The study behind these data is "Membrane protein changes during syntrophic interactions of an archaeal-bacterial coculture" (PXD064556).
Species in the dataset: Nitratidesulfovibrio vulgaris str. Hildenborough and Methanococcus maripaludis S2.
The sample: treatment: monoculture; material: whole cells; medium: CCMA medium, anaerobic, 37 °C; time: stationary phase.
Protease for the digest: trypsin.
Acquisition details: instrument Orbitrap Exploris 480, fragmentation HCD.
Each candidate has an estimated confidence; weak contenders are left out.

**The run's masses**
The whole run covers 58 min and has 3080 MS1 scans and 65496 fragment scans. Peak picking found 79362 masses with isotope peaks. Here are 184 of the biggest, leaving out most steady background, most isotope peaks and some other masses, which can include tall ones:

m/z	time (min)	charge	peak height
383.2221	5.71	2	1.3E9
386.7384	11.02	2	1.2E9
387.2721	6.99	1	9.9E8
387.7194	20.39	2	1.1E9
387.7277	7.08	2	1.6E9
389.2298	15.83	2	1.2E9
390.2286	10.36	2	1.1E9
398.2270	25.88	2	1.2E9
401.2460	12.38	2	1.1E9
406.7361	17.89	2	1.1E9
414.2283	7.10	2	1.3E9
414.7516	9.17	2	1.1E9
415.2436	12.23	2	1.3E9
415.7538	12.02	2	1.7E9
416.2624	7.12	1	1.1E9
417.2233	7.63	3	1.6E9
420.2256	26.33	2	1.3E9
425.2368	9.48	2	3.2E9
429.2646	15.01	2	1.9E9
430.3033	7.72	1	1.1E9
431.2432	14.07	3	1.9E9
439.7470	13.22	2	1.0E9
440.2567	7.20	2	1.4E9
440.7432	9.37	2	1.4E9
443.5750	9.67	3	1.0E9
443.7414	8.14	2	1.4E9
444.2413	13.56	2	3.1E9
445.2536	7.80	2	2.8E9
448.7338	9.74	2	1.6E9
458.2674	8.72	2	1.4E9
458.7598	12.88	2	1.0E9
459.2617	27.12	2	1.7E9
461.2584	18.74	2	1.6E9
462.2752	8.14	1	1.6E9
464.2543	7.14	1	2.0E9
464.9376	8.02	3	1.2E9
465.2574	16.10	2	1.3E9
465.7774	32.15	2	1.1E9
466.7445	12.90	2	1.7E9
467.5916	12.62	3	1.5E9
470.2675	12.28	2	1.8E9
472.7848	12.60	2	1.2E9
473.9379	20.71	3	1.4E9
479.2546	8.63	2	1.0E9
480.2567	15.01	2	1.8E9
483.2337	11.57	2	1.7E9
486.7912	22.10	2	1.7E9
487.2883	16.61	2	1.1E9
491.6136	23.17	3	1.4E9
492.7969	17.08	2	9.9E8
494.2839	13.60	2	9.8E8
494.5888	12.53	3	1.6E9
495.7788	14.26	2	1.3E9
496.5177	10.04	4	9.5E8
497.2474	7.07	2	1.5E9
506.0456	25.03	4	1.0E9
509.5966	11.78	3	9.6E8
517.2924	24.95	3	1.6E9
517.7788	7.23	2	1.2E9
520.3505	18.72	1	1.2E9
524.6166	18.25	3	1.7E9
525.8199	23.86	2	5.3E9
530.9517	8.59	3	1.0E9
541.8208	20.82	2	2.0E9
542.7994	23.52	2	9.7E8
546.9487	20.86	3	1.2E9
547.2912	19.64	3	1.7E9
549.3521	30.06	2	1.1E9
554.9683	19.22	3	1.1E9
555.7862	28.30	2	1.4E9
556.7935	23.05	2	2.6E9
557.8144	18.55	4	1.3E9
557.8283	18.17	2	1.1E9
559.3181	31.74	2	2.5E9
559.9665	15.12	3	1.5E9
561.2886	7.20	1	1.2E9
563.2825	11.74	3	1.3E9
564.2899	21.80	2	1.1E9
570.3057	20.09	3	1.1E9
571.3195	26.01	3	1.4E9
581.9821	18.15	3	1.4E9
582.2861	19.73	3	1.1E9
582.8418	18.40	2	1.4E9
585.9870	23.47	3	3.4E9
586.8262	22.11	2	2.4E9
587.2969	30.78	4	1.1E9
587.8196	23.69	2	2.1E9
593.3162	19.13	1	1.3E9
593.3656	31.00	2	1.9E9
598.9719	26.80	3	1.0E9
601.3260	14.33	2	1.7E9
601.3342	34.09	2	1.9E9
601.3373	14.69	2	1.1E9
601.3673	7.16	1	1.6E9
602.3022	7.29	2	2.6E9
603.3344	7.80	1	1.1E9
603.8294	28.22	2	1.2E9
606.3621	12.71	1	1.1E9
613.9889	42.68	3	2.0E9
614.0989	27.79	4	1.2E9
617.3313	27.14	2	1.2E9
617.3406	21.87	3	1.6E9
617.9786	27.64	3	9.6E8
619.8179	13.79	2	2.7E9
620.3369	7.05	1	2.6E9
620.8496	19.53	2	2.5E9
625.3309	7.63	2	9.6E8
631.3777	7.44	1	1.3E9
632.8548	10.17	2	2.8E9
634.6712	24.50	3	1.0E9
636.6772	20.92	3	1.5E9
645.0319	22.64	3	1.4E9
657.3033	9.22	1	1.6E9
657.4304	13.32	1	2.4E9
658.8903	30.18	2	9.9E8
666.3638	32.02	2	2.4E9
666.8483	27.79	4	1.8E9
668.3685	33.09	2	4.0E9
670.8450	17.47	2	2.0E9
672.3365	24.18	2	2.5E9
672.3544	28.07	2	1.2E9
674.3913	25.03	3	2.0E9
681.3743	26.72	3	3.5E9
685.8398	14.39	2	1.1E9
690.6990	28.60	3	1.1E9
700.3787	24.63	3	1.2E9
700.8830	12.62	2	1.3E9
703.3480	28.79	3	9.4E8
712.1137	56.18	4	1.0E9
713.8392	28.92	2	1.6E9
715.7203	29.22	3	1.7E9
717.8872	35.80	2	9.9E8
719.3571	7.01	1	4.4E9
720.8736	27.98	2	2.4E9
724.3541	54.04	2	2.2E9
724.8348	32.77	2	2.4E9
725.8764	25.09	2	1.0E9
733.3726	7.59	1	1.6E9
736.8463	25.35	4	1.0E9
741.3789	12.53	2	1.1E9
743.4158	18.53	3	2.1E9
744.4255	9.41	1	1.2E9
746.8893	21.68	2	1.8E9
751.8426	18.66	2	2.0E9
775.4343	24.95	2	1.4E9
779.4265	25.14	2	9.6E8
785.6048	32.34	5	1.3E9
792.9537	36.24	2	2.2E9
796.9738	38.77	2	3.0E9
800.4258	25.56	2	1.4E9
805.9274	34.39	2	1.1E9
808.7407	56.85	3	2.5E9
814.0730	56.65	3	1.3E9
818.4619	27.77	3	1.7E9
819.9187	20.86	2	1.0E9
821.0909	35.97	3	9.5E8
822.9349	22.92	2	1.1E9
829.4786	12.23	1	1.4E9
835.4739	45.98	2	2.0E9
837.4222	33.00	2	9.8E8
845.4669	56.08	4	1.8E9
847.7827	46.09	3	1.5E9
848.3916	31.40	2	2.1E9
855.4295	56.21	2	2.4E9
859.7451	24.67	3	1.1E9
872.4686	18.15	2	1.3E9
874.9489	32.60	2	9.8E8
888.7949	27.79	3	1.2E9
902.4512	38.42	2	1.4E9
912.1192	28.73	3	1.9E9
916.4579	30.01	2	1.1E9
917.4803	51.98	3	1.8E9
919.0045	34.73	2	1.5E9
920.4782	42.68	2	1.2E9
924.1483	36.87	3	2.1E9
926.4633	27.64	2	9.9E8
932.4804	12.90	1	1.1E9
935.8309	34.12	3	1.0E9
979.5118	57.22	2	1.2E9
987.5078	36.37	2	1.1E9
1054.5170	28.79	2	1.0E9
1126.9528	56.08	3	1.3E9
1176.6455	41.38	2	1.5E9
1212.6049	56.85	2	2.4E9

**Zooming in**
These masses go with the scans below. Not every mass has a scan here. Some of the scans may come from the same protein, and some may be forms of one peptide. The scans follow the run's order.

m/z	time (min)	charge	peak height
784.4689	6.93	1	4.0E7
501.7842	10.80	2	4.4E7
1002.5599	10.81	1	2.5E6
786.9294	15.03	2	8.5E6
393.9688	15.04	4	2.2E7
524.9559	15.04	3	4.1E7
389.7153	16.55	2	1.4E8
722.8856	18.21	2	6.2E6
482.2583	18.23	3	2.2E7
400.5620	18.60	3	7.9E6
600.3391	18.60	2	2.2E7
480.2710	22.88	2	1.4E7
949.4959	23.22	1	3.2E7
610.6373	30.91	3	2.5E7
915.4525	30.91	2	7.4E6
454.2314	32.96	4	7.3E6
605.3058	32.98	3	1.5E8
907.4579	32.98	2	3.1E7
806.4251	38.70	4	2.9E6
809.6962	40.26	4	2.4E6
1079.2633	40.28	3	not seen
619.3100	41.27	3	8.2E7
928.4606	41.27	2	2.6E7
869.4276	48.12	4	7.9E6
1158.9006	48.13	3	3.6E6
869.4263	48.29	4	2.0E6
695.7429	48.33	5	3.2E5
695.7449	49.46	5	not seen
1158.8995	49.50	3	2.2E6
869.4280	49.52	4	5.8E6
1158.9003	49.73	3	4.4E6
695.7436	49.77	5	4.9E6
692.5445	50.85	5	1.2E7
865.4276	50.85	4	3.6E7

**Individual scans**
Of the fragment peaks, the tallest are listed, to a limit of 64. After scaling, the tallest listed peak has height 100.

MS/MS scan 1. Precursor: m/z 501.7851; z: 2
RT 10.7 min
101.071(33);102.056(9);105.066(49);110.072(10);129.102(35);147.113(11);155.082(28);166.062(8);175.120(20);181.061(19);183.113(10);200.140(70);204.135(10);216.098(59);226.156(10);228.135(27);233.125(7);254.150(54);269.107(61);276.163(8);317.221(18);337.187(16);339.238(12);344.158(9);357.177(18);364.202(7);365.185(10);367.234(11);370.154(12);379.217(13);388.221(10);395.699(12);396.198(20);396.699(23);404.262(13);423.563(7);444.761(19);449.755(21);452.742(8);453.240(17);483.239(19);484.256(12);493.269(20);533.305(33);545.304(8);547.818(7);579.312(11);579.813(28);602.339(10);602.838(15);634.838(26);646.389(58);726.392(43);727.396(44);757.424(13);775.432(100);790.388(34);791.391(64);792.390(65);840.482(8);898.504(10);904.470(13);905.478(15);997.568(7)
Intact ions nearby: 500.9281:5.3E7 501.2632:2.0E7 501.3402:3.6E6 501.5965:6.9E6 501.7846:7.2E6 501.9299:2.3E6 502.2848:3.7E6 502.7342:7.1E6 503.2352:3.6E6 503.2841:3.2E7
Suggested sequence: NLEIEKTR [confident, 99%]
From: Conserved hypothetical archaeal protein (MMP1070, Q6LYC1)
Peaks accounted for:
- 102.06: imm(E)
- 175.12: y1
- 200.14: a2
- 228.14: b2
- 276.16: y2
- 357.18: b3
- 364.20: b6++
- 379.22: y6-H2O++
- 388.22: y6++
- 404.26: y3
- 444.76: y7++
- 453.24: b4-NH3
- 493.27: precursor-NH3++
- 533.31: y4
- 646.39: y5
- 727.40: b6
- 757.42: y6-H2O
- 775.43: y6

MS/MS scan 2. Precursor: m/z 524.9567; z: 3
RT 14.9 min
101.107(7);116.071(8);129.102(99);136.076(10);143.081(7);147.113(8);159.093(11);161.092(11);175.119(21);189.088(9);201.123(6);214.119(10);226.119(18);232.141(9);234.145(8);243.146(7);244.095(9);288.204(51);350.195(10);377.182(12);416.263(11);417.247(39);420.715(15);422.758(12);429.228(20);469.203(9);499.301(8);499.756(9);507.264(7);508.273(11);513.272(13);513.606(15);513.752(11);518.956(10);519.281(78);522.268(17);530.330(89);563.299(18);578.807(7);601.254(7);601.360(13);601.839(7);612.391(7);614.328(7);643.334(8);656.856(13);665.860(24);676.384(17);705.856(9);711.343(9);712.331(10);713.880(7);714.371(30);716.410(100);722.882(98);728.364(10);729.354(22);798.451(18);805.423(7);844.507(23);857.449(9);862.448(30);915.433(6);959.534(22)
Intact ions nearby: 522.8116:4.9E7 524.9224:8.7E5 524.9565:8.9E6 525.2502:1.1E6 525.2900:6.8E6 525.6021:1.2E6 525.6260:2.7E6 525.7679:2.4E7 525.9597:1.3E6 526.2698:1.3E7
Suggested sequence: KNENKDKWIELR [confident, 99%]
From: Conserved hypothetical archaeal protein (MMP1070, Q6LYC1)
Peaks accounted for:
- 101.11: a1
- 159.09: imm(W)
- 175.12: y1
- 226.12: b2-NH3
- 243.15: b2
- 244.10: internal NE
- 288.20: y2
- 350.20: y5-NH3++
- 417.25: y3
- 420.72: b7-NH3++
- 422.76: y6++
- 429.23: b7++
- 469.20: b4-NH3
- 513.75: b8-NH3++
- 518.96: precursor-H2O+++
- 519.28: precursor-NH3+++
- 522.27: b8++
- 530.33: y4
- 578.81: b9++
- 614.33: b5
- 643.33: b10++
- 656.86: y10-H2O++
- 665.86: y10++
- 711.34: b6-H2O
- 712.33: b6-NH3
- 713.88: y11-H2O++
- 714.37: y11-NH3++
- 716.41: y5
- 722.88: y11++
- 729.35: b6
- 844.51: y6
- 857.45: b7
- 959.53: y7

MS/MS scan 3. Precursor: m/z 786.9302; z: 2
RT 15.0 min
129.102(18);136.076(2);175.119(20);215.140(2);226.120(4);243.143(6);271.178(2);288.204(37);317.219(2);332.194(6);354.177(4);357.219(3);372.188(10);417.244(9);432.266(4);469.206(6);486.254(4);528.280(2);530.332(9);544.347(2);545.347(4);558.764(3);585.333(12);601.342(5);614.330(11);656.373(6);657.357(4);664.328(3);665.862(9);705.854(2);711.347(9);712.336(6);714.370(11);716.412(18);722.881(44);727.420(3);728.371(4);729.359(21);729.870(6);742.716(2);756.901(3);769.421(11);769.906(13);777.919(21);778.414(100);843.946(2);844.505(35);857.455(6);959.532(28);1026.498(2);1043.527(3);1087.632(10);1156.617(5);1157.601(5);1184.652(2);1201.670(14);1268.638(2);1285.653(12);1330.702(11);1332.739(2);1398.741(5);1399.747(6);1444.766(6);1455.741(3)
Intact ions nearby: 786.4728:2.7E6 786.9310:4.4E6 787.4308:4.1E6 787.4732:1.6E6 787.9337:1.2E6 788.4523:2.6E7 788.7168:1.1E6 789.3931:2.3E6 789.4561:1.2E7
The same neutral mass as scan 2, in a different charge state and at about the same time. Recurring here: that scan's y2, y3, y4, y5, y6, y7, y10++ and y11++.
Suggested sequence: KNENKDKWIELR [confident, 99%]
From: Conserved hypothetical archaeal protein (MMP1070, Q6LYC1)
Peaks accounted for:
- 175.12: y1
- 226.12: b2-NH3
- 243.14: b2
- 271.18: y2-NH3
- 288.20: y2
- 354.18: b3-H2O
- 372.19: b3
- 417.24: y3
- 469.21: b4-NH3
- 530.33: y4
- 601.34: y9++
- 614.33: b5
- 657.36: y10-NH3++
- 665.86: y10++
- 711.35: b6-H2O
- 712.34: b6-NH3
- 714.37: y11-NH3++
- 716.41: y5
- 722.88: y11++
- 729.36: b6
- 777.92: precursor-H2O++
- 778.41: precursor-NH3++
- 844.51: y6
- 857.46: b7
- 959.53: y7
- 1026.50: b8-NH3
- 1043.53: b8
- 1087.63: y8
- 1156.62: b9
- 1184.65: y9-NH3
- 1201.67: y9
- 1268.64: b10-NH3
- 1285.65: b10
- 1330.70: y10
- 1398.74: b11
- 1399.75: b11 M+1
- 1444.77: y11

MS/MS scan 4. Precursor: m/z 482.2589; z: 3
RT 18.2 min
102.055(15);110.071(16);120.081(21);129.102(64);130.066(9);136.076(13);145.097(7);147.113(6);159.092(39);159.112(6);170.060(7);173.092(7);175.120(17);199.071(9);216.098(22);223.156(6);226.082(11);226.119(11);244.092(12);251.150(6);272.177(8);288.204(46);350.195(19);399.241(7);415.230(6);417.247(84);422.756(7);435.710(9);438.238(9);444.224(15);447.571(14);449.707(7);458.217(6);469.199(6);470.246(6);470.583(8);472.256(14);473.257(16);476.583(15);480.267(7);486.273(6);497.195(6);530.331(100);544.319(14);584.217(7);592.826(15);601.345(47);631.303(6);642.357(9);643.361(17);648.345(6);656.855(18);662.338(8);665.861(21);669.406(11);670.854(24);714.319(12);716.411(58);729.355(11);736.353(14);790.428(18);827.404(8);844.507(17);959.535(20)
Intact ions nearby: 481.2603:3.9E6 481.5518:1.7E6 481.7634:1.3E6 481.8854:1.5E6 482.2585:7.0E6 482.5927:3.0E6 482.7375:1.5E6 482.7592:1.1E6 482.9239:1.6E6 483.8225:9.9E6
Relative to scan 3, this peptide measures about 128.09 Da lighter. Shared peaks include scan 3's y2, y3, y4, y5, y6, y7, y9++ and y10++. Moved by the same mass: that scan's b3 to 244.09 (b2 here), b7 to 729.36 (b6 here).
Suggested sequence: NENKDKWIELR [confident, 99%]
From: Conserved hypothetical archaeal protein (MMP1070, Q6LYC1)
Peaks accounted for:
- 102.06: imm(E)
- 159.09: imm(W)
- 175.12: y1
- 216.10: a2
- 226.08: b2-H2O
- 244.09: b2
- 288.20: y2
- 350.20: y5-NH3++
- 417.25: y3
- 422.76: y6++
- 449.71: b7-NH3++
- 458.22: b7++
- 476.58: precursor-NH3+++
- 480.27: y7++
- 530.33: y4
- 544.32: y8++
- 592.83: y9-NH3++
- 601.35: y9++
- 656.86: y10-H2O++
- 665.86: y10++
- 716.41: y5
- 729.36: b6
- 844.51: y6
- 959.54: y7

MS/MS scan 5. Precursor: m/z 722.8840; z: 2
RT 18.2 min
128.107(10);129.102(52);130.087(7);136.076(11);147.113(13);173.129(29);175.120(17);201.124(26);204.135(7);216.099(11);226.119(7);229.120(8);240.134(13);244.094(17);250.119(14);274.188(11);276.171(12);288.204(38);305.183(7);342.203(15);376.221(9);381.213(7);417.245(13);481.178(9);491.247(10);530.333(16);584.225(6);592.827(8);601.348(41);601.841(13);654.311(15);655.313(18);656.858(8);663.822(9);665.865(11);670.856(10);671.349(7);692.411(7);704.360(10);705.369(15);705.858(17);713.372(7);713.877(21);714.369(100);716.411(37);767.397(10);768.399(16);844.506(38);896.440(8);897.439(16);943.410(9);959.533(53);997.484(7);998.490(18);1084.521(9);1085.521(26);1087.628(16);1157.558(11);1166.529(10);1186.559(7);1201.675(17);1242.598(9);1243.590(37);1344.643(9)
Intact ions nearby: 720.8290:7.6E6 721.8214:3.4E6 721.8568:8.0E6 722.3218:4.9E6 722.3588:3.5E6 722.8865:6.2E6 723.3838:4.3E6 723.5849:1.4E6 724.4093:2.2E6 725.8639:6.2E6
The same neutral mass as scan 4, at another charge and at about the same time. Shared peaks include scan 4's y1, y2, y3, y4, y5, y6, y7 and y10++.
Suggested sequence: NENKDKWIELR [confident, 99%]
From: Conserved hypothetical archaeal protein (MMP1070, Q6LYC1)
Peaks accounted for:
- 175.12: y1
- 216.10: a2
- 244.09: b2
- 288.20: y2
- 417.25: y3
- 530.33: y4
- 592.83: y9-NH3++
- 656.86: y10-H2O++
- 665.87: y10++
- 713.88: precursor-H2O++
- 714.37: precursor-NH3++
- 716.41: y5
- 844.51: y6
- 959.53: y7
- 1087.63: y8
- 1157.56: b9
- 1201.68: y9

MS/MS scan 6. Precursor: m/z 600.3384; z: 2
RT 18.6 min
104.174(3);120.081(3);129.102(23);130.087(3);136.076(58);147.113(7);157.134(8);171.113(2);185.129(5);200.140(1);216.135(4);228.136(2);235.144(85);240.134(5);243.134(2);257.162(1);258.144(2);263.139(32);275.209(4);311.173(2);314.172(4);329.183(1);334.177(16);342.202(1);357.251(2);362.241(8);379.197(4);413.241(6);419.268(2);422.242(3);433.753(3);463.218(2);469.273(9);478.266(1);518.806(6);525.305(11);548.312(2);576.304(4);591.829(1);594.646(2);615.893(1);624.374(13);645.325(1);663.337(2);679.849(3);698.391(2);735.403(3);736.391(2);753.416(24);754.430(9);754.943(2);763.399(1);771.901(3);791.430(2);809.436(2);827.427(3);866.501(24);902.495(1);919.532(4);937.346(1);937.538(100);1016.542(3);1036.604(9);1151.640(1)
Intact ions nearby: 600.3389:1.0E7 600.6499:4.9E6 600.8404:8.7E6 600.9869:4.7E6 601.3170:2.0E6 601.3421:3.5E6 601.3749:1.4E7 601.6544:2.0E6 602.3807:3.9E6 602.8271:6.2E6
Suggested sequence: YVALEVYSKK [confident, 99%]
From: Conserved hypothetical archaeal protein (MMP1070, Q6LYC1)
Peaks accounted for:
- 129.10: y1-H2O
- 130.09: y1-NH3
- 136.08: imm(Y)
- 147.11: y1
- 157.13: internal AL-CO
- 171.11: internal VA
- 185.13: internal AL
- 216.14: internal SK
- 235.14: a2
- 243.13: internal LE
- 263.14: b2
- 275.21: y2
- 314.17: internal ALE
- 334.18: b3
- 342.20: internal LEV
- 362.24: y3
- 379.20: internal YSK
- 413.24: internal VALE
- 433.75: y7++
- 469.27: y8++
- 478.27: internal VYSK
- 518.81: y9++
- 525.31: y4
- 548.31: a5
- 576.30: b5
- 591.83: precursor-NH3++
- 624.37: y5
- 735.40: y6-H2O
- 736.39: y6-NH3
- 753.42: y6
- 866.50: y7
- 919.53: y8-H2O
- 937.54: y8
- 1036.60: y9

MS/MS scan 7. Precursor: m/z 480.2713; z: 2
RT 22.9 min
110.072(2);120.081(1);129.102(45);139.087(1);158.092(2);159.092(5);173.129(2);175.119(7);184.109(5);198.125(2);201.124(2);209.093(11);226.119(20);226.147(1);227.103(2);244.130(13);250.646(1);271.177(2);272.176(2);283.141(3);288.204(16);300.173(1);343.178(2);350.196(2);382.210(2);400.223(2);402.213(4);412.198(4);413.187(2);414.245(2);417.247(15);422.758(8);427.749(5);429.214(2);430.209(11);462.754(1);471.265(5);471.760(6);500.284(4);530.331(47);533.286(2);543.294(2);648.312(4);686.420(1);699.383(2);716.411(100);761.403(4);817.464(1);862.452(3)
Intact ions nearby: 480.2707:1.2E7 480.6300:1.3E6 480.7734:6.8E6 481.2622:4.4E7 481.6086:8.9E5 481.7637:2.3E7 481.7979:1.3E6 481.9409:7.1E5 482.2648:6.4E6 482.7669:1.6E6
Against scan 5, this peptide measures about 485.23 Da lighter. The peaks in common include that scan's y1, y2, y3, y4 and y5.
Suggested sequence: DKWIELR [confident, 99%]
From: Conserved hypothetical archaeal protein (MMP1070, Q6LYC1)
Peaks accounted for:
- 158.09: y1-NH3
- 159.09: imm(W)
- 175.12: y1
- 226.12: b2-H2O
- 227.10: b2-NH3
- 244.13: b2
- 271.18: y2-NH3
- 272.18: internal WI-CO
- 288.20: y2
- 300.17: internal WI
- 350.20: y5-NH3++
- 400.22: y3-NH3
- 402.21: a3
- 412.20: b3-H2O
- 413.19: b3-NH3
- 414.25: y6-NH3++
- 417.25: y3
- 422.76: y6++
- 429.21: internal WIE
- 430.21: b3
- 471.27: precursor-H2O++
- 471.76: precursor-NH3++
- 530.33: y4
- 543.29: b4
- 699.38: y5-NH3
- 716.41: y5
Probable second peptide in the scan: VTIDQVMR (2+), giving b2 201.12, y4 533.29, y5 648.31, y6 761.40, y7 862.45

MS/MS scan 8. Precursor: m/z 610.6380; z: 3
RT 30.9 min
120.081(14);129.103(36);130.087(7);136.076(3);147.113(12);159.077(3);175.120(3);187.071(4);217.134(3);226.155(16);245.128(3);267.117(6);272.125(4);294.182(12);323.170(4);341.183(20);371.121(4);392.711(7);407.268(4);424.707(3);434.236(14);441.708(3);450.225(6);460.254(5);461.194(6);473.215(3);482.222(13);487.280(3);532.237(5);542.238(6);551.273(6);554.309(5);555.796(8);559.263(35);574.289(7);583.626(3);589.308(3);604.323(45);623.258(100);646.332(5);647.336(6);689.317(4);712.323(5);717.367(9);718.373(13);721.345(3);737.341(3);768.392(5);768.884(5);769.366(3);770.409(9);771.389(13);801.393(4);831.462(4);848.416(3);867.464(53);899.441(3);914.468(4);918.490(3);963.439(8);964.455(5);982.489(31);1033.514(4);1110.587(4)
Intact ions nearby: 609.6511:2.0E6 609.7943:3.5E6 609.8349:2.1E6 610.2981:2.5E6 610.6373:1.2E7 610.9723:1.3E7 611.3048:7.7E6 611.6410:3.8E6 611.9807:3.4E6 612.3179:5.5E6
Suggested sequence: M(ox)FGRDPKDPFSEIFK [confident, 99%]
From: Heat shock protein Hsp20 (hsp20, Q6LZE5)
Peaks accounted for:
- 120.08: imm(F)
- 129.10: y1-H2O
- 130.09: y1-NH3
- 147.11: y1
- 217.13: internal PF-CO
- 226.16: internal PK
- 245.13: internal PF
- 267.12: a2
- 294.18: y2
- 341.18: internal DPK
- 407.27: y3
- 424.71: b7++
- 434.24: y7++
- 473.22: b8-H2O++
- 482.22: b8++
- 555.80: y9++
- 559.26: b5-CH4SO
- 574.29: internal PFSEI
- 589.31: precursor-CH4SO+++
- 604.32: y10++
- 623.26: b5
- 712.32: b12++
- 768.39: y13++
- 770.41: y6
- 848.42: b7
- 867.46: y7
- 899.44: b8-CH4SO
- 963.44: b8
- 982.49: y8
- 1110.59: y9

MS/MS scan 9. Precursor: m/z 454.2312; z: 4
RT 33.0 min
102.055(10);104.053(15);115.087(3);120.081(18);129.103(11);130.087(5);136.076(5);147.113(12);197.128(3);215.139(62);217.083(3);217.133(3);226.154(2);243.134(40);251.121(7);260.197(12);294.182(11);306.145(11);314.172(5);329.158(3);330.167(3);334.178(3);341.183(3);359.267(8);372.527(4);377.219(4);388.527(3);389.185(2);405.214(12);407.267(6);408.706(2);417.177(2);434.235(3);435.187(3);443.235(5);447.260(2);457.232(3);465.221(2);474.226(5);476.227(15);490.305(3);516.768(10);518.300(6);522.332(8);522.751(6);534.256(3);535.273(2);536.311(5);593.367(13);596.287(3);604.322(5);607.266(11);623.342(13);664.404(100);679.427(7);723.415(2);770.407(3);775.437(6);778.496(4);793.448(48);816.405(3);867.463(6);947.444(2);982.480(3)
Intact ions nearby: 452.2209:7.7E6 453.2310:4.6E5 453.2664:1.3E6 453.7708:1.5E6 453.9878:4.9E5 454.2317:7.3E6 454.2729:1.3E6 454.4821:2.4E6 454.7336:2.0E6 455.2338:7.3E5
Relative to scan 8, this peptide measures about 16.00 Da lighter. Recurring here: scan 8's y1, y2, y3, y6, y7, y7++ and y10++. Moved by the same mass, divided by the ion's charge: that scan's b5 to 607.27, b8 to 947.44, b8++ to 474.23.
Suggested sequence: MFGRDPKDPFSEIFK [confident, 99%]
From: Heat shock protein Hsp20 (hsp20, Q6LZE5)
Peaks accounted for:
- 102.06: imm(E)
- 104.05: imm(M)
- 120.08: imm(F)
- 129.10: y1-H2O
- 130.09: y1-NH3
- 147.11: y1
- 251.12: a2
- 294.18: y2
- 329.16: internal GRD
- 330.17: internal SEI
- 341.18: internal DPK
- 407.27: y3
- 434.24: y7++
- 465.22: b8-H2O++
- 474.23: b8++
- 476.23: internal FGRD
- 518.30: y4-H2O
- 522.75: b9++
- 536.31: y4
- 596.29: b10++
- 604.32: y10++
- 607.27: b5
- 623.34: y5
- 770.41: y6
- 867.46: y7
- 947.44: b8

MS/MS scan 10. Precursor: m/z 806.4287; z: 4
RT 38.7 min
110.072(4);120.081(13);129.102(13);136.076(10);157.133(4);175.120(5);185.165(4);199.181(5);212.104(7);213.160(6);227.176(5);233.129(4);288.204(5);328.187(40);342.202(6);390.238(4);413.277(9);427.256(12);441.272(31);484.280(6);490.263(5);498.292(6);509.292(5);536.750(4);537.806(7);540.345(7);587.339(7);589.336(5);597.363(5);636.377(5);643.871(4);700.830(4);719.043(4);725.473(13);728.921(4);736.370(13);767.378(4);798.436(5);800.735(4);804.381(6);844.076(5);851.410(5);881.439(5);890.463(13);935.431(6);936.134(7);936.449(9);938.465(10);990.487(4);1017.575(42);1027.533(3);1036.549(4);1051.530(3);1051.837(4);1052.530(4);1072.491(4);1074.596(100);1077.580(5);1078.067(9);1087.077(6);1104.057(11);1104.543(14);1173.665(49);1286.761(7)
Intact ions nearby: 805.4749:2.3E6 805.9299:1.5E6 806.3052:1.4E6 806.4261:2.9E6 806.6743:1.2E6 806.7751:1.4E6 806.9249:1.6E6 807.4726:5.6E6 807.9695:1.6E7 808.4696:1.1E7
Suggested sequence: AIFESKKPVITGIGHETDFTISDFVSDLR [probable, 85%]
From: Exonuclease VII, large subunit:OB-fold nucleic acid binding domain (xseA, Q6LZ97)
Peaks accounted for:
- 110.07: imm(H)
- 120.08: imm(F)
- 157.13: a2
- 175.12: y1
- 288.20: y2
- 490.26: y4
- 589.34: y5
- 636.38: b12++
- 938.47: y8
- 1027.53: b19-NH3++
- 1051.53: y9
- 1052.53: y9 M+1
- 1077.58: b20-H2O++
- 1078.07: b20-NH3++

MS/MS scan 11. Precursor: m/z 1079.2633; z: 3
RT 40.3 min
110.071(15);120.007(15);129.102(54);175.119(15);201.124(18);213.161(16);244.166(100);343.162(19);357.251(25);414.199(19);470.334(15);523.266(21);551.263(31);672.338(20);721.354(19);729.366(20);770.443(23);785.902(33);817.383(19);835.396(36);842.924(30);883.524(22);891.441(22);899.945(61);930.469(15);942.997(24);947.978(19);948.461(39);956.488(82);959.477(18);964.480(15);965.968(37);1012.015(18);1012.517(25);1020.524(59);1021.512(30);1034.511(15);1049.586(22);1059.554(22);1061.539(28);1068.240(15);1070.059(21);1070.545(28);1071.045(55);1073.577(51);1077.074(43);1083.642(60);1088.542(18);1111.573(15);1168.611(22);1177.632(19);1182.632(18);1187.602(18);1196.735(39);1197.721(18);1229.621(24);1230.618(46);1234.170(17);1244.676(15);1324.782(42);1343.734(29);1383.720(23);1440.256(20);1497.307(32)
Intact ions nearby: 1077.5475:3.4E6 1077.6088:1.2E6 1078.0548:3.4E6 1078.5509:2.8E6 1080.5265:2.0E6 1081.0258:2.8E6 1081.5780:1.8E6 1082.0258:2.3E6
Suggested sequence: DLNAHGLDKIHENINNIQISILNGEILPK [confident, 99%]
From: Asparagine synthase (MMP1084, Q6LYA7)
Peaks accounted for:
- 110.07: imm(H)
- 129.10: y1-H2O
- 201.12: a2
- 244.17: y2
- 343.16: b3
- 357.25: y3
- 414.20: b4
- 470.33: y4
- 523.27: a5
- 551.26: b5
- 672.34: b12++
- 721.35: b7
- 729.37: b13++
- 770.44: y7
- 785.90: b14++
- 842.92: b15++
- 883.52: y8
- 891.44: b16-NH3++
- 899.95: b16++
- 947.98: b17-NH3++
- 956.49: b17++
- 964.48: b9
- 1012.02: b18-NH3++
- 1012.52: b18-NH3++ M+1
- 1020.52: b18++
- 1059.55: b10-H2O
- 1073.58: precursor-NH3+++
- 1077.07: b19++
- 1083.64: y10
- 1111.57: b20-H2O++
- 1168.61: b21-NH3++
- 1196.74: y11
- 1324.78: y12
- 1383.72: b25++
- 1440.26: b26++

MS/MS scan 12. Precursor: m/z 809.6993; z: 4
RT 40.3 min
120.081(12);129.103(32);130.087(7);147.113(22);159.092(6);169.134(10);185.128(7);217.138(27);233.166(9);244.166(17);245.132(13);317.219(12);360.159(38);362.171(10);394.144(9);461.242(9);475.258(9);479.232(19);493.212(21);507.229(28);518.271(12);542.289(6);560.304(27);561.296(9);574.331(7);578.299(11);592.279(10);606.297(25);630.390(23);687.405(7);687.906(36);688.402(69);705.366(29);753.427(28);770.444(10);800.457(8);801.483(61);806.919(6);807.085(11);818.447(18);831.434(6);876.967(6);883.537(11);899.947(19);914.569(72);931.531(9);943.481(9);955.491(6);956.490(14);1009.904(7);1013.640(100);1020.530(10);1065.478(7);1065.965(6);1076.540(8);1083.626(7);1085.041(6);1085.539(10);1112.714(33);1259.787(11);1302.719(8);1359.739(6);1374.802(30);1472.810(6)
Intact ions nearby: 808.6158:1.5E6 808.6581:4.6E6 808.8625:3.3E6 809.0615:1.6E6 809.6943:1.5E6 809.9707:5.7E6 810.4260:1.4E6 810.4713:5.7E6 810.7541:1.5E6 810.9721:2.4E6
The same neutral mass as scan 11, in a different charge state and at about the same time. The peaks in common include scan 11's b16++, b17++, b18++, y2, y7 and y8.
Suggested sequence: DLNAHGLDKIHENINNIQISILNGEILPK [probable, 90%]
From: Asparagine synthase (MMP1084, Q6LYA7)
Peaks accounted for:
- 129.10: y1-H2O
- 130.09: y1-NH3
- 147.11: y1
- 244.17: y2
- 770.44: y7
- 883.54: y8
- 899.95: b16++
- 956.49: b17++
- 1020.53: b18++
Probable second peptide in the scan: IMDFVVLLKNEGIK (2+), giving b2 245.13, y3 317.22, b3 360.16, b4 507.23, y5 560.30, b5 606.30, y6 688.40, b6 705.37, y7 801.48, b7 818.45, y8 914.57, b8 931.53, y9 1013.64, y10 1112.71, b11 1302.72, b12 1359.74, y12 1374.80

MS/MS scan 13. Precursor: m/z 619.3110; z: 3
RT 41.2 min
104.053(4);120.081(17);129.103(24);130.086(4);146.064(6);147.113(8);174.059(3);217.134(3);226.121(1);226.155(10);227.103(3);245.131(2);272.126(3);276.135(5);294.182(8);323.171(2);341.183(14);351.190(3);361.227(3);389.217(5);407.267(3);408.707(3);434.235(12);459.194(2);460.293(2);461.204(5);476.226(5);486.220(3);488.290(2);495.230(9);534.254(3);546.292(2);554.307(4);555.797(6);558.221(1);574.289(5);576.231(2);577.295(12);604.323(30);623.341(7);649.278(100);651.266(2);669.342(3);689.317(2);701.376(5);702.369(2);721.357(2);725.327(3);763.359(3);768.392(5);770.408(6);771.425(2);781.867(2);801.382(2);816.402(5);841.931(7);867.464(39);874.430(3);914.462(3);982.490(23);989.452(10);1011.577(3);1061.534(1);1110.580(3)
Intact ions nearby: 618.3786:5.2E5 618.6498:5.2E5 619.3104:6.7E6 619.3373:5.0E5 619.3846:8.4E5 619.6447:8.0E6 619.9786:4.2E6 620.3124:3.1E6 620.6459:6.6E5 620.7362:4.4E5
Compared with scan 9, this peptide measures about 42.02 Da heavier. Shared peaks include that scan's y1, y2, y3, y5, y6, y7, y7++ and y10++. Shifted by that mass, divided by the ion's charge: scan 9's b5 to 649.28, b8 to 989.45, b8++ to 495.23.
Suggested sequence: (ac)-MFGRDPKDPFSEIFK [confident, 99%]
From: Heat shock protein Hsp20 (hsp20, Q6LZE5)
Peaks accounted for:
- 104.05: imm(M)
- 120.08: imm(F)
- 129.10: y1-H2O
- 130.09: y1-NH3
- 146.06: a1
- 147.11: y1
- 174.06: b1
- 217.13: internal PF-CO
- 226.16: internal PK
- 245.13: internal PF
- 294.18: y2
- 341.18: internal DPK
- 407.27: y3
- 434.24: y7++
- 461.20: internal PFSE
- 476.23: internal FGRD
- 486.22: b8-H2O++
- 495.23: b8++
- 534.25: b4
- 555.80: y9++
- 574.29: internal PFSEI
- 604.32: y10++
- 623.34: y5
- 649.28: b5
- 721.36: internal PFSEIF
- 725.33: b12++
- 768.39: y13++
- 770.41: y6
- 781.87: b13++
- 841.93: y14++
- 867.46: y7
- 874.43: b7
- 982.49: y8
- 989.45: b8
- 1110.58: y9

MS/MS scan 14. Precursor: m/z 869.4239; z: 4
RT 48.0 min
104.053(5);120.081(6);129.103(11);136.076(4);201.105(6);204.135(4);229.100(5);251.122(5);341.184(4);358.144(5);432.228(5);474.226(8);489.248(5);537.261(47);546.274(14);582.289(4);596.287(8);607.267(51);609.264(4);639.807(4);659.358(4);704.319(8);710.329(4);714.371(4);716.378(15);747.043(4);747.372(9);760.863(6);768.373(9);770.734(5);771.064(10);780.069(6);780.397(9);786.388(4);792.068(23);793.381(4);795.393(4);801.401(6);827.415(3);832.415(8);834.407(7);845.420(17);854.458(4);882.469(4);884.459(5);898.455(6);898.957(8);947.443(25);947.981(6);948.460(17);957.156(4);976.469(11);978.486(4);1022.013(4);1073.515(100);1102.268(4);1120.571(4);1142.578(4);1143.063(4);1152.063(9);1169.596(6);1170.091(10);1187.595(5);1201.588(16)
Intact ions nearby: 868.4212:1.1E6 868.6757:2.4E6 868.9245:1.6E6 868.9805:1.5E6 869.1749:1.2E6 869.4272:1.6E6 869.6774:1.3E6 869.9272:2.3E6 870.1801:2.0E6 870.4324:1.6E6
Relative to scan 9, this peptide measures about 1660.77 Da heavier. Shared peaks include that scan's b5, b8, b8++ and b10++.
Suggested sequence: MFGRDPKDPFSEIFKVFGM(ox)GVPMEGLGGPMGK [confident, 99%]
From: Heat shock protein Hsp20 (hsp20, Q6LZE5)
Peaks accounted for:
- 104.05: imm(M)
- 120.08: imm(F)
- 129.10: y1-H2O
- 201.11: internal PM-CO
- 204.14: y2
- 229.10: internal PM
- 251.12: a2
- 341.18: internal DPK
- 358.14: internal PME
- 432.23: y4
- 474.23: b8++
- 489.25: y5
- 537.26: y11++
- 546.27: y6
- 596.29: b10++
- 607.27: b5
- 639.81: b11++
- 659.36: y7
- 704.32: b6
- 716.38: y8
- 760.86: b13++
- 768.37: b20+++
- 801.40: b21+++
- 827.42: y9-H2O
- 832.42: b7
- 834.41: b14++
- 845.42: y9
- 898.46: b15++
- 898.96: b15++ M+1
- 947.44: b8
- 947.98: b16++
- 976.47: y10
- 1073.52: y11
- 1142.58: y22++
- 1143.06: b20-H2O++
- 1152.06: b20++
- 1201.59: b21++

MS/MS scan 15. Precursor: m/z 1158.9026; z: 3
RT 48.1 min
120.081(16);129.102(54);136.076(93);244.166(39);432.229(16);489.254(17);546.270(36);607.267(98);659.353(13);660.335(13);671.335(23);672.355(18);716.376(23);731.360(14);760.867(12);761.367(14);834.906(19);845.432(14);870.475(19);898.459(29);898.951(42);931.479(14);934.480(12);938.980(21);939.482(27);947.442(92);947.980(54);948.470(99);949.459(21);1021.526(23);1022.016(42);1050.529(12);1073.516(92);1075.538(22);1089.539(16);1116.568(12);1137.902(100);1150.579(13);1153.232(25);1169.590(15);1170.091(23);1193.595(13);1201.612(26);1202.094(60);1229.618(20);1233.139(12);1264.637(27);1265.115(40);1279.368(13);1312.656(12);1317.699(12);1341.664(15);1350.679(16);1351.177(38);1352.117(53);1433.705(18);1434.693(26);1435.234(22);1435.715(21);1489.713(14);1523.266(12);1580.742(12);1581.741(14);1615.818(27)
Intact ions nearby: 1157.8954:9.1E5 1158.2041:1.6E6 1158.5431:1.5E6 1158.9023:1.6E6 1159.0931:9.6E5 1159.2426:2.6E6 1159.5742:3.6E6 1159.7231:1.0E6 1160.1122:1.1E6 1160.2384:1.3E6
The same neutral mass as scan 14, in a different charge state and at about the same time. Shared peaks include that scan's b16++, y4, y5, y6, y7, y8, y9 and y11.
Suggested sequence: MFGRDPKDPFSEIFKVFGM(ox)GVPMEGLGGPMGK [probable, 90%]
From: Heat shock protein Hsp20 (hsp20, Q6LZE5)
Peaks accounted for:
- 120.08: imm(F)
- 129.10: y1-H2O
- 432.23: y4
- 489.25: y5
- 546.27: y6
- 607.27: b5
- 659.35: y7
- 716.38: y8
- 760.87: b13++
- 761.37: b13++ M+1
- 845.43: y9
- 898.46: b15++
- 938.98: b16-H2O++
- 939.48: b16-NH3++
- 947.44: b8
- 947.98: b16++
- 1021.53: b17++
- 1073.52: y11
- 1153.23: precursor-NH3+++
- 1229.62: y13
- 1264.64: y24++
- 1434.69: y27++
- 1580.74: y16
- 1581.74: y16 M+1

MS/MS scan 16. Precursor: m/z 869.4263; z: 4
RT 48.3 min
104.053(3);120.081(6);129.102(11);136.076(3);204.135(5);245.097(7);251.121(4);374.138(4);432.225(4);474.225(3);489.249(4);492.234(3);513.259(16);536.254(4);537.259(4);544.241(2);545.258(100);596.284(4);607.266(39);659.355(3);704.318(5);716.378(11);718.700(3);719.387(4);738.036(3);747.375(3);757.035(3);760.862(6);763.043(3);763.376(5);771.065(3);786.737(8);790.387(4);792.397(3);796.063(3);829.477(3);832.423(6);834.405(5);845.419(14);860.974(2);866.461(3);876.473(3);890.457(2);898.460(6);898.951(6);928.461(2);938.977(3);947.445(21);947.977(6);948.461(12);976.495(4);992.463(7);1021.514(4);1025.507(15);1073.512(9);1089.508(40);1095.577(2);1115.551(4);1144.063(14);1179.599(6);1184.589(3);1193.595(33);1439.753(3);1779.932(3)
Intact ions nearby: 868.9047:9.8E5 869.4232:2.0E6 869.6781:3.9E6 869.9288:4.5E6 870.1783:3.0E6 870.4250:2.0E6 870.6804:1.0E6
The same precursor as scan 14 and at about the same time. A modification may sit on another residue here, which would move the fragments between the two sites. Shared peaks include that scan's b15++, b16++, y2, y4, y5, y7, y8 and y9.
Suggested sequence: MFGRDPKDPFSEIFKVFGMGVPM(ox)EGLGGPMGK [confident, 99%]
From: Heat shock protein Hsp20 (hsp20, Q6LZE5)
Peaks accounted for:
- 104.05: imm(M)
- 120.08: imm(F)
- 129.10: y1-H2O
- 204.14: y2
- 245.10: internal PM(ox)
- 251.12: a2
- 374.14: internal PM(ox)E
- 432.23: y4
- 474.23: b8++
- 489.25: y5
- 492.23: b4
- 513.26: y11-CH4SO++
- 536.25: y11-H2O++
- 544.24: internal PM(ox)EGL
- 545.26: y11++
- 596.28: b10++
- 607.27: b5
- 659.36: y7
- 704.32: b6
- 716.38: y8
- 760.86: b13++
- 763.04: b20+++
- 763.38: b20+++ M+1
- 796.06: b21+++
- 832.42: b7
- 834.41: b14++
- 845.42: y9
- 898.46: b15++
- 928.46: y10-CH4SO
- 938.98: b16-H2O++
- 947.45: b8
- 947.98: b16++
- 992.46: y10
- 1021.51: b17++
- 1025.51: y20-H2O++
- 1089.51: y11
- 1115.55: b19++
- 1144.06: b20++
- 1184.59: b21-H2O++
- 1193.60: b21++

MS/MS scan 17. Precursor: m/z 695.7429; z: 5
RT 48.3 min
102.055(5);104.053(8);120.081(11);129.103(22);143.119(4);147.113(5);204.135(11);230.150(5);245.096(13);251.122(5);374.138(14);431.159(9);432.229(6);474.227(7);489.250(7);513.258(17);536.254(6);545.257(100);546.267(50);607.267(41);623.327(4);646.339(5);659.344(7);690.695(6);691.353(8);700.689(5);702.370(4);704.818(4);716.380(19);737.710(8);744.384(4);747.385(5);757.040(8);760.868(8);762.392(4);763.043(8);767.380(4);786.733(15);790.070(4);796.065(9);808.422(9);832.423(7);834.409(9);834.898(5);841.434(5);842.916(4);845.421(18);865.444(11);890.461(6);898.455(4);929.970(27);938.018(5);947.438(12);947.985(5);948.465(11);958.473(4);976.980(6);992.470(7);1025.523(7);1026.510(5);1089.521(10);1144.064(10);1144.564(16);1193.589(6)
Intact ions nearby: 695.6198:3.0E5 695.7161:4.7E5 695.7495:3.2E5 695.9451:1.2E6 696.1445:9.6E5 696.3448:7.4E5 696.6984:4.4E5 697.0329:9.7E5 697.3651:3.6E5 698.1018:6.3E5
Same neutral mass as scan 16, in a different charge state and at about the same time. Recurring here: that scan's y4, y5, y7, y8, y9, y10, y11 and y11++.
Suggested sequence: MFGRDPKDPFSEIFKVFGMGVPM(ox)EGLGGPMGK [confident, 99%]
From: Heat shock protein Hsp20 (hsp20, Q6LZE5)
Peaks accounted for:
- 102.06: imm(E)
- 104.05: imm(M)
- 120.08: imm(F)
- 129.10: y1-H2O
- 147.11: y1
- 204.14: y2
- 245.10: internal PM(ox)
- 251.12: a2
- 374.14: internal PM(ox)E
- 431.16: internal PM(ox)EG
- 432.23: y4
- 474.23: b8++
- 489.25: y5
- 513.26: y11-CH4SO++
- 536.25: y11-H2O++
- 545.26: y11++
- 546.27: y6
- 607.27: b5
- 659.34: y7
- 716.38: y8
- 760.87: b13++
- 763.04: b20+++
- 796.07: b21+++
- 832.42: b7
- 834.41: b14++
- 845.42: y9
- 898.46: b15++
- 947.44: b8
- 947.99: b16++
- 992.47: y10
- 1025.52: y20-H2O++
- 1089.52: y11
- 1144.06: b20++
- 1144.56: b20++ M+1
- 1193.59: b21++

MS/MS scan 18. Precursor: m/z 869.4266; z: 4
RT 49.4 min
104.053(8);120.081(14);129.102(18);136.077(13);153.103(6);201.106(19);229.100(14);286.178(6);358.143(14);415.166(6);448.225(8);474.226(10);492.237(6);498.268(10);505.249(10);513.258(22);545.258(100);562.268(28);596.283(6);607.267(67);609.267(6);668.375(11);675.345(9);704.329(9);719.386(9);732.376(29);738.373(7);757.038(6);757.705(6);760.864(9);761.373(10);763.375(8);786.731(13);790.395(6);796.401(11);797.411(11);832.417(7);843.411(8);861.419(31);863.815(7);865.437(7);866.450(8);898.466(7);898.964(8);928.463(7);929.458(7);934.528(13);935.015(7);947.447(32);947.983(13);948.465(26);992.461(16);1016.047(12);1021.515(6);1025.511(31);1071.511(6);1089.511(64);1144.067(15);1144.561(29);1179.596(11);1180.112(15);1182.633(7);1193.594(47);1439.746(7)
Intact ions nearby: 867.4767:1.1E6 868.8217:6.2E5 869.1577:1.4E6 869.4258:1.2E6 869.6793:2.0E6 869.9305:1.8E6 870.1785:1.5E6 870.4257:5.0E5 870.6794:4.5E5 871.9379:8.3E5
The same neutral mass as scan 17, at another charge. A modification may sit on another residue here, which would move the fragments between the two sites. Recurring here: scan 17's b8++, b13++, b16++, b20++, b21++, y10, y11 and y11++.
Suggested sequence: MFGRDPKDPFSEIFKVFGMGVPMEGLGGPM(ox)GK [confident, 99%]
From: Heat shock protein Hsp20 (hsp20, Q6LZE5)
Peaks accounted for:
- 104.05: imm(M)
- 120.08: imm(F)
- 129.10: y1-H2O
- 201.11: internal PM-CO
- 229.10: internal PM
- 358.14: internal PME
- 415.17: internal PMEG
- 448.23: y4
- 474.23: b8++
- 492.24: b4
- 498.27: y6-CH4SO
- 505.25: y5
- 513.26: y11-CH4SO++
- 545.26: y11++
- 562.27: y6
- 596.28: b10++
- 607.27: b5
- 668.38: y8-CH4SO
- 675.35: y7
- 704.33: b6
- 732.38: y8
- 760.86: b13++
- 761.37: b13++ M+1
- 832.42: b7
- 843.41: y24+++
- 861.42: y9
- 928.46: y10-CH4SO
- 947.45: b8
- 947.98: b16++
- 992.46: y10
- 1021.52: b17++
- 1025.51: y20-H2O++
- 1071.51: y11-H2O
- 1089.51: y11
- 1144.07: b20++
- 1144.56: b20++ M+1
- 1193.59: b21++

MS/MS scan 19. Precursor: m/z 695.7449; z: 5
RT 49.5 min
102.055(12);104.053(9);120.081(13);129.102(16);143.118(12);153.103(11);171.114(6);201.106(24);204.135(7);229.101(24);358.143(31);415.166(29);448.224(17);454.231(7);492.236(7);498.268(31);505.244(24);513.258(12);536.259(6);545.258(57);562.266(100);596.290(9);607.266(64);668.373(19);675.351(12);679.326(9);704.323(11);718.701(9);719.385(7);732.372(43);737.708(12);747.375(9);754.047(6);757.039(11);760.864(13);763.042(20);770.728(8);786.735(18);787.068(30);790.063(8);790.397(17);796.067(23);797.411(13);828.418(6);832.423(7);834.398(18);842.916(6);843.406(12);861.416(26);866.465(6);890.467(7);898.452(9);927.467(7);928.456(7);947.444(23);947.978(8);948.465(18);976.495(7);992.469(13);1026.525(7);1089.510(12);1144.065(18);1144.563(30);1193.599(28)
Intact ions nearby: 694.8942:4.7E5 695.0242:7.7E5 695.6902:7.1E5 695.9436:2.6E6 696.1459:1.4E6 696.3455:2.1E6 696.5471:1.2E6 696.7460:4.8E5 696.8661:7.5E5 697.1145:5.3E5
The same neutral mass as scan 15, in a different charge state. A modification may sit on another residue here, which would move the fragments between the two sites. Recurring here: scan 15's b5, b8, b13++, b15++ and b16++.
Suggested sequence: MFGRDPKDPFSEIFKVFGMGVPMEGLGGPM(ox)GK [confident, 99%]
From: Heat shock protein Hsp20 (hsp20, Q6LZE5)
Peaks accounted for:
- 102.06: imm(E)
- 104.05: imm(M)
- 120.08: imm(F)
- 129.10: y1-H2O
- 143.12: internal GL-CO
- 171.11: internal GL
- 201.11: internal PM-CO
- 204.14: y2
- 229.10: internal PM
- 358.14: internal PME
- 415.17: internal PMEG
- 448.22: y4
- 492.24: b4
- 498.27: y6-CH4SO
- 505.24: y5
- 513.26: y11-CH4SO++
- 536.26: y11-H2O++
- 545.26: y11++
- 562.27: y6
- 596.29: b10++
- 607.27: b5
- 668.37: y8-CH4SO
- 675.35: y7
- 704.32: b6
- 732.37: y8
- 760.86: b13++
- 763.04: b20+++
- 796.07: b21+++
- 828.42: b22+++
- 832.42: b7
- 834.40: b14++
- 861.42: y9
- 898.45: b15++
- 928.46: y10-CH4SO
- 947.44: b8
- 947.98: b16++
- 992.47: y10
- 1089.51: y11
- 1144.07: b20++
- 1144.56: b20++ M+1
- 1193.60: b21++

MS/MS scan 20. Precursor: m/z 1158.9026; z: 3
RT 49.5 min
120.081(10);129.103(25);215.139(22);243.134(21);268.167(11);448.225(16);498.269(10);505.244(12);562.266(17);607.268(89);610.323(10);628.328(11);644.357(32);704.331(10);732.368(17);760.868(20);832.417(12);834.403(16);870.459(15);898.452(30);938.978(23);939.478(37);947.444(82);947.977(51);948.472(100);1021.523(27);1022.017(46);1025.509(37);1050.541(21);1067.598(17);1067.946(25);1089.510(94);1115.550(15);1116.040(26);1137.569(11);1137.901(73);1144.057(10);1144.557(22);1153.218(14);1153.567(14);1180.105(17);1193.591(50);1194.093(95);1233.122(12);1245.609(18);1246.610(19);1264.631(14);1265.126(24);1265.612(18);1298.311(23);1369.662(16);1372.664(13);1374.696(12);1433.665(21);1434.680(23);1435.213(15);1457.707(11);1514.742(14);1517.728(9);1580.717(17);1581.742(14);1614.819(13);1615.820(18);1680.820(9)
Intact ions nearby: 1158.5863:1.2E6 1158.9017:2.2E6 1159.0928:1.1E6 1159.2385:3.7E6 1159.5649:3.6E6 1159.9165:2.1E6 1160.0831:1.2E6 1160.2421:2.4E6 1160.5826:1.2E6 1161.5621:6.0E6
The same precursor as scan 15. A modification may sit on another residue here, which would move the fragments between the two sites. The peaks in common include that scan's b5, b8, b13++, b15++, b16++, b17++, y16 and y24++.
Suggested sequence: MFGRDPKDPFSEIFKVFGMGVPMEGLGGPM(ox)GK [confident, 99%]
From: Heat shock protein Hsp20 (hsp20, Q6LZE5)
Peaks accounted for:
- 120.08: imm(F)
- 129.10: y1-H2O
- 215.14: internal EI-CO
- 243.13: internal EI
- 448.23: y4
- 498.27: y6-CH4SO
- 505.24: y5
- 562.27: y6
- 607.27: b5
- 704.33: b6
- 732.37: y8
- 760.87: b13++
- 832.42: b7
- 834.40: b14++
- 898.45: b15++
- 938.98: b16-H2O++
- 939.48: b16-NH3++
- 947.44: b8
- 947.98: b16++
- 948.47: b16++ M+1
- 1021.52: b17++
- 1022.02: b17++ M+1
- 1025.51: y20-H2O++
- 1089.51: y11
- 1115.55: b19++
- 1137.57: precursor-CH4SO+++
- 1144.06: b20++
- 1144.56: b20++ M+1
- 1153.22: precursor-NH3+++
- 1193.59: b21++
- 1194.09: b21++ M+1
- 1233.12: b22-H2O++
- 1245.61: y13
- 1246.61: y13 M+1
- 1264.63: y24++
- 1265.13: y24++ M+1
- 1369.66: y15-CH4SO
- 1433.67: y15
- 1434.68: y15 M+1
- 1580.72: y16

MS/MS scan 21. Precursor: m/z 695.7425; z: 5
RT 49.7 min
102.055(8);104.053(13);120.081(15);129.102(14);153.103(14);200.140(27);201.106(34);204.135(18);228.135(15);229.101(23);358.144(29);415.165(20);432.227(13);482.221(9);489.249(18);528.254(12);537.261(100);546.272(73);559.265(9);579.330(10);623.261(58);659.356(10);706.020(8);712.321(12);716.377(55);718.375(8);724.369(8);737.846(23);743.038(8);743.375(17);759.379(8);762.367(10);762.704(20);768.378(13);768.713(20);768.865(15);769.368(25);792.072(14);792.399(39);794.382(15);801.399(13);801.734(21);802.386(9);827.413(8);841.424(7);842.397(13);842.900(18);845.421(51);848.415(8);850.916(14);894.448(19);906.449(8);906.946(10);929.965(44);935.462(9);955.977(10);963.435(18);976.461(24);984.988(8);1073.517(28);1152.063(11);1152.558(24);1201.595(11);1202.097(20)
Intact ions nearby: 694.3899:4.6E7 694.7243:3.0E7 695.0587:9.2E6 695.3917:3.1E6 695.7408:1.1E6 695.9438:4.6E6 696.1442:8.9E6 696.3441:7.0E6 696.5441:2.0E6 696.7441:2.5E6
Same neutral mass as scan 16, in a different charge state. A modification may sit on another residue here, which would move the fragments between the two sites. The peaks in common include scan 16's y2, y4, y5, y7, y8 and y9.
Suggested sequence: M(ox)FGRDPKDPFSEIFKVFGMGVPMEGLGGPMGK [confident, 99%]
From: Heat shock protein Hsp20 (hsp20, Q6LZE5)
Peaks accounted for:
- 102.06: imm(E)
- 104.05: imm(M)
- 120.08: imm(F)
- 129.10: y1-H2O
- 201.11: internal PM-CO
- 204.14: y2
- 228.14: internal GLG
- 229.10: internal PM
- 358.14: internal PME
- 415.17: internal PMEG
- 432.23: y4
- 482.22: b8++
- 489.25: y5
- 528.25: y11-H2O++
- 537.26: y11++
- 546.27: y6
- 559.27: b5-CH4SO
- 623.26: b5
- 659.36: y7
- 712.32: b12++
- 716.38: y8
- 768.38: b20+++
- 768.71: b20+++ M+1
- 768.87: b13++
- 769.37: b13++ M+1
- 801.40: b21+++
- 801.73: b21+++ M+1
- 827.41: y9-H2O
- 842.40: b14++
- 842.90: b14++ M+1
- 845.42: y9
- 848.42: b7
- 906.45: b15++
- 906.95: b15++ M+1
- 955.98: b16++
- 963.44: b8
- 976.46: y10
- 1073.52: y11
- 1152.06: b20++
- 1152.56: b20++ M+1
- 1201.60: b21++
- 1202.10: b21++ M+1

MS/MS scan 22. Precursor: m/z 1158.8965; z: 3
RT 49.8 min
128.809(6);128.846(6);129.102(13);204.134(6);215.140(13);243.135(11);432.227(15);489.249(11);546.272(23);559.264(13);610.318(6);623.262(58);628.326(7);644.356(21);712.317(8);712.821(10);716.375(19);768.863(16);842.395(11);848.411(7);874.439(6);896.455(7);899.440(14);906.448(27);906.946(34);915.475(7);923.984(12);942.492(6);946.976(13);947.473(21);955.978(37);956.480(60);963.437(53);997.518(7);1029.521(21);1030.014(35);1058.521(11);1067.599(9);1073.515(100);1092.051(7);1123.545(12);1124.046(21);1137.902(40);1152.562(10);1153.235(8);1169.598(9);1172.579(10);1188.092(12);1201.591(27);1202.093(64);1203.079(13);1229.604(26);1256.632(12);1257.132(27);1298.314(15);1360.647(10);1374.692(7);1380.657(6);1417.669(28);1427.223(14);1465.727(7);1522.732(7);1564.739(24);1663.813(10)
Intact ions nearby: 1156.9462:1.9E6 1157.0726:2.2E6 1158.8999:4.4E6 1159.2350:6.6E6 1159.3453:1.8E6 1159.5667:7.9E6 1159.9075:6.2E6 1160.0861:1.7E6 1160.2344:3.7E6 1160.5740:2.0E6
The same neutral mass as scan 14, in a different charge state, but 2 min later. A modification may sit on another residue here, which would move the fragments between the two sites. Recurring here: scan 14's b21++, y2, y4, y5, y6, y8 and y11.
Suggested sequence: M(ox)FGRDPKDPFSEIFKVFGMGVPMEGLGGPMGK [confident, 99%]
From: Heat shock protein Hsp20 (hsp20, Q6LZE5)
Peaks accounted for:
- 129.10: y1-H2O
- 204.13: y2
- 215.14: internal EI-CO
- 243.14: internal EI
- 432.23: y4
- 489.25: y5
- 546.27: y6
- 559.26: b5-CH4SO
- 623.26: b5
- 712.32: b12++
- 712.82: b12++ M+1
- 716.38: y8
- 768.86: b13++
- 842.40: b14++
- 848.41: b7
- 896.46: y18++
- 899.44: b8-CH4SO
- 906.45: b15++
- 906.95: b15++ M+1
- 946.98: b16-H2O++
- 947.47: b16-NH3++
- 955.98: b16++
- 956.48: b16++ M+1
- 963.44: b8
- 1029.52: b17++
- 1030.01: b17++ M+1
- 1073.52: y11
- 1123.55: b19++
- 1124.05: b19++ M+1
- 1172.58: y12
- 1201.59: b21++
- 1202.09: b21++ M+1
- 1229.60: y13
- 1256.63: y24++
- 1257.13: y24++ M+1
- 1360.65: y14
- 1417.67: y15
- 1564.74: y16
- 1663.81: y17

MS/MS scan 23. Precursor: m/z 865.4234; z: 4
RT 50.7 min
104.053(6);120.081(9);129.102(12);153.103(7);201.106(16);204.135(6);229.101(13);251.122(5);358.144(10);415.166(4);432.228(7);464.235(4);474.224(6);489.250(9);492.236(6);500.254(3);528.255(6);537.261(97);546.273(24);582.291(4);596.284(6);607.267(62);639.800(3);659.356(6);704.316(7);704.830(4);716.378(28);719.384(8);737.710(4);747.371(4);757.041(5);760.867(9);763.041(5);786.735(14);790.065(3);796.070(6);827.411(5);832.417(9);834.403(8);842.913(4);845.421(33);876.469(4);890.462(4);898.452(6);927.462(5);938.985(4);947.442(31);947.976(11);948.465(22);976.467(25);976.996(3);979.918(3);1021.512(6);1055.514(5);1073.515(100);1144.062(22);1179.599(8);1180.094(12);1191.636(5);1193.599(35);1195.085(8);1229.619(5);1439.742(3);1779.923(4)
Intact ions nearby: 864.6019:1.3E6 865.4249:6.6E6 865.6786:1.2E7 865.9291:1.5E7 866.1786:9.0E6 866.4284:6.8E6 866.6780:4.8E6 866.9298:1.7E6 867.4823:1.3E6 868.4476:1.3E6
Relative to scan 14, this peptide measures about 16.00 Da lighter. Shared peaks include scan 14's y5, y6, y7, y8, y9, y10, y11 and y11++. Moved by the same mass, divided by the ion's charge: that scan's b20++ to 1144.06, b20+++ to 763.04, b21++ to 1193.60, b21+++ to 796.07.
Suggested sequence: MFGRDPKDPFSEIFKVFGMGVPMEGLGGPMGK [confident, 99%]
From: Heat shock protein Hsp20 (hsp20, Q6LZE5)
Peaks accounted for:
- 104.05: imm(M)
- 120.08: imm(F)
- 129.10: y1-H2O
- 201.11: internal PM-CO
- 204.14: y2
- 229.10: internal PM
- 251.12: a2
- 358.14: internal PME
- 415.17: internal PMEG
- 432.23: y4
- 474.22: b8++
- 489.25: y5
- 492.24: b4
- 528.26: y11-H2O++
- 537.26: y11++
- 546.27: y6
- 596.28: b10++
- 607.27: b5
- 639.80: b11++
- 659.36: y7
- 704.32: b6
- 716.38: y8
- 760.87: b13++
- 763.04: b20+++
- 796.07: b21+++
- 827.41: y9-H2O
- 832.42: b7
- 834.40: b14++
- 845.42: y9
- 898.45: b15++
- 938.99: b16-H2O++
- 947.44: b8
- 947.98: b16++
- 976.47: y10
- 1021.51: b17++
- 1055.51: y11-H2O
- 1073.52: y11
- 1144.06: b20++
- 1193.60: b21++
- 1229.62: y13

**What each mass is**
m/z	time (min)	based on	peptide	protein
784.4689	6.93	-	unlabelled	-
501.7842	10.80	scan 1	NLEIEKTR	Conserved hypothetical archaeal protein (Q6LYC1)
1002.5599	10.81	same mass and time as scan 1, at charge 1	NLEIEKTR	Conserved hypothetical archaeal protein (Q6LYC1)
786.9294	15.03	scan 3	KNENKDKWIELR	Conserved hypothetical archaeal protein (Q6LYC1)
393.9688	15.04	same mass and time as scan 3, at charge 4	KNENKDKWIELR	Conserved hypothetical archaeal protein (Q6LYC1)
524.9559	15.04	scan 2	KNENKDKWIELR	Conserved hypothetical archaeal protein (Q6LYC1)
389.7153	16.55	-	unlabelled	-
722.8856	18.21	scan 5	NENKDKWIELR	Conserved hypothetical archaeal protein (Q6LYC1)
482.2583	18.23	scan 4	NENKDKWIELR	Conserved hypothetical archaeal protein (Q6LYC1)
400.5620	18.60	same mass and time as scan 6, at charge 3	YVALEVYSKK	Conserved hypothetical archaeal protein (Q6LYC1)
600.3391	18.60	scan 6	YVALEVYSKK	Conserved hypothetical archaeal protein (Q6LYC1)
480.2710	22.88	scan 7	DKWIELR	Conserved hypothetical archaeal protein (Q6LYC1)
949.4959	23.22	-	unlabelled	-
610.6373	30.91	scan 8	M(ox)FGRDPKDPFSEIFK	hsp20
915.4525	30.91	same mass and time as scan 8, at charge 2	M(ox)FGRDPKDPFSEIFK	hsp20
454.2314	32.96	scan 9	MFGRDPKDPFSEIFK	hsp20
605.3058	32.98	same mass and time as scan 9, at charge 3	MFGRDPKDPFSEIFK	hsp20
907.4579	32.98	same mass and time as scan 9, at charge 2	MFGRDPKDPFSEIFK	hsp20
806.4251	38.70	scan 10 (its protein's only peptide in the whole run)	AIFESKKPVITGIGHETDFTISDFVSDLR	xseA (rests on one peptide)
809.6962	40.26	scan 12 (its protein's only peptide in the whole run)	DLNAHGLDKIHENINNIQISILNGEILPK	Asparagine synthase (Q6LYA7) (rests on one peptide)
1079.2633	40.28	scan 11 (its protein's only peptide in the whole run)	DLNAHGLDKIHENINNIQISILNGEILPK	Asparagine synthase (Q6LYA7) (rests on one peptide)
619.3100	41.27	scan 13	(ac)-MFGRDPKDPFSEIFK	hsp20
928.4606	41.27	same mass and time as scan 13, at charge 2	(ac)-MFGRDPKDPFSEIFK	hsp20
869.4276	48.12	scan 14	MFGRDPKDPFSEIFKVFGM(ox)GVPMEGLGGPMGK	hsp20
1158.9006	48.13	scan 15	MFGRDPKDPFSEIFKVFGM(ox)GVPMEGLGGPMGK	hsp20
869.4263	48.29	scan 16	MFGRDPKDPFSEIFKVFGMGVPM(ox)EGLGGPMGK	hsp20
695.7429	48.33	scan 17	MFGRDPKDPFSEIFKVFGMGVPM(ox)EGLGGPMGK	hsp20
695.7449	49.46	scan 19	MFGRDPKDPFSEIFKVFGMGVPMEGLGGPM(ox)GK	hsp20
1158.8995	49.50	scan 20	MFGRDPKDPFSEIFKVFGMGVPMEGLGGPM(ox)GK	hsp20
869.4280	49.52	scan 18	MFGRDPKDPFSEIFKVFGMGVPMEGLGGPM(ox)GK	hsp20
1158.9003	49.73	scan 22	M(ox)FGRDPKDPFSEIFKVFGMGVPMEGLGGPMGK	hsp20
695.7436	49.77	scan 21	M(ox)FGRDPKDPFSEIFKVFGMGVPMEGLGGPMGK	hsp20
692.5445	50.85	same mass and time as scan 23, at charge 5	MFGRDPKDPFSEIFKVFGMGVPMEGLGGPMGK	hsp20
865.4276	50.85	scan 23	MFGRDPKDPFSEIFKVFGMGVPMEGLGGPMGK	hsp20

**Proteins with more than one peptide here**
- Scans 1, 2, 3, 4, 5, 6 and 7: 5 peptides of Conserved hypothetical archaeal protein (MMP1070, Q6LYC1). These scans cover residues 92-120 of its 210 residues.
- Scans 8, 9, 13, 14, 15, 16, 17, 18, 19, 20, 21, 22 and 23: 2 peptides of Heat shock protein Hsp20 (hsp20, Q6LZE5). These scans cover residues 1-32 of its 154 residues.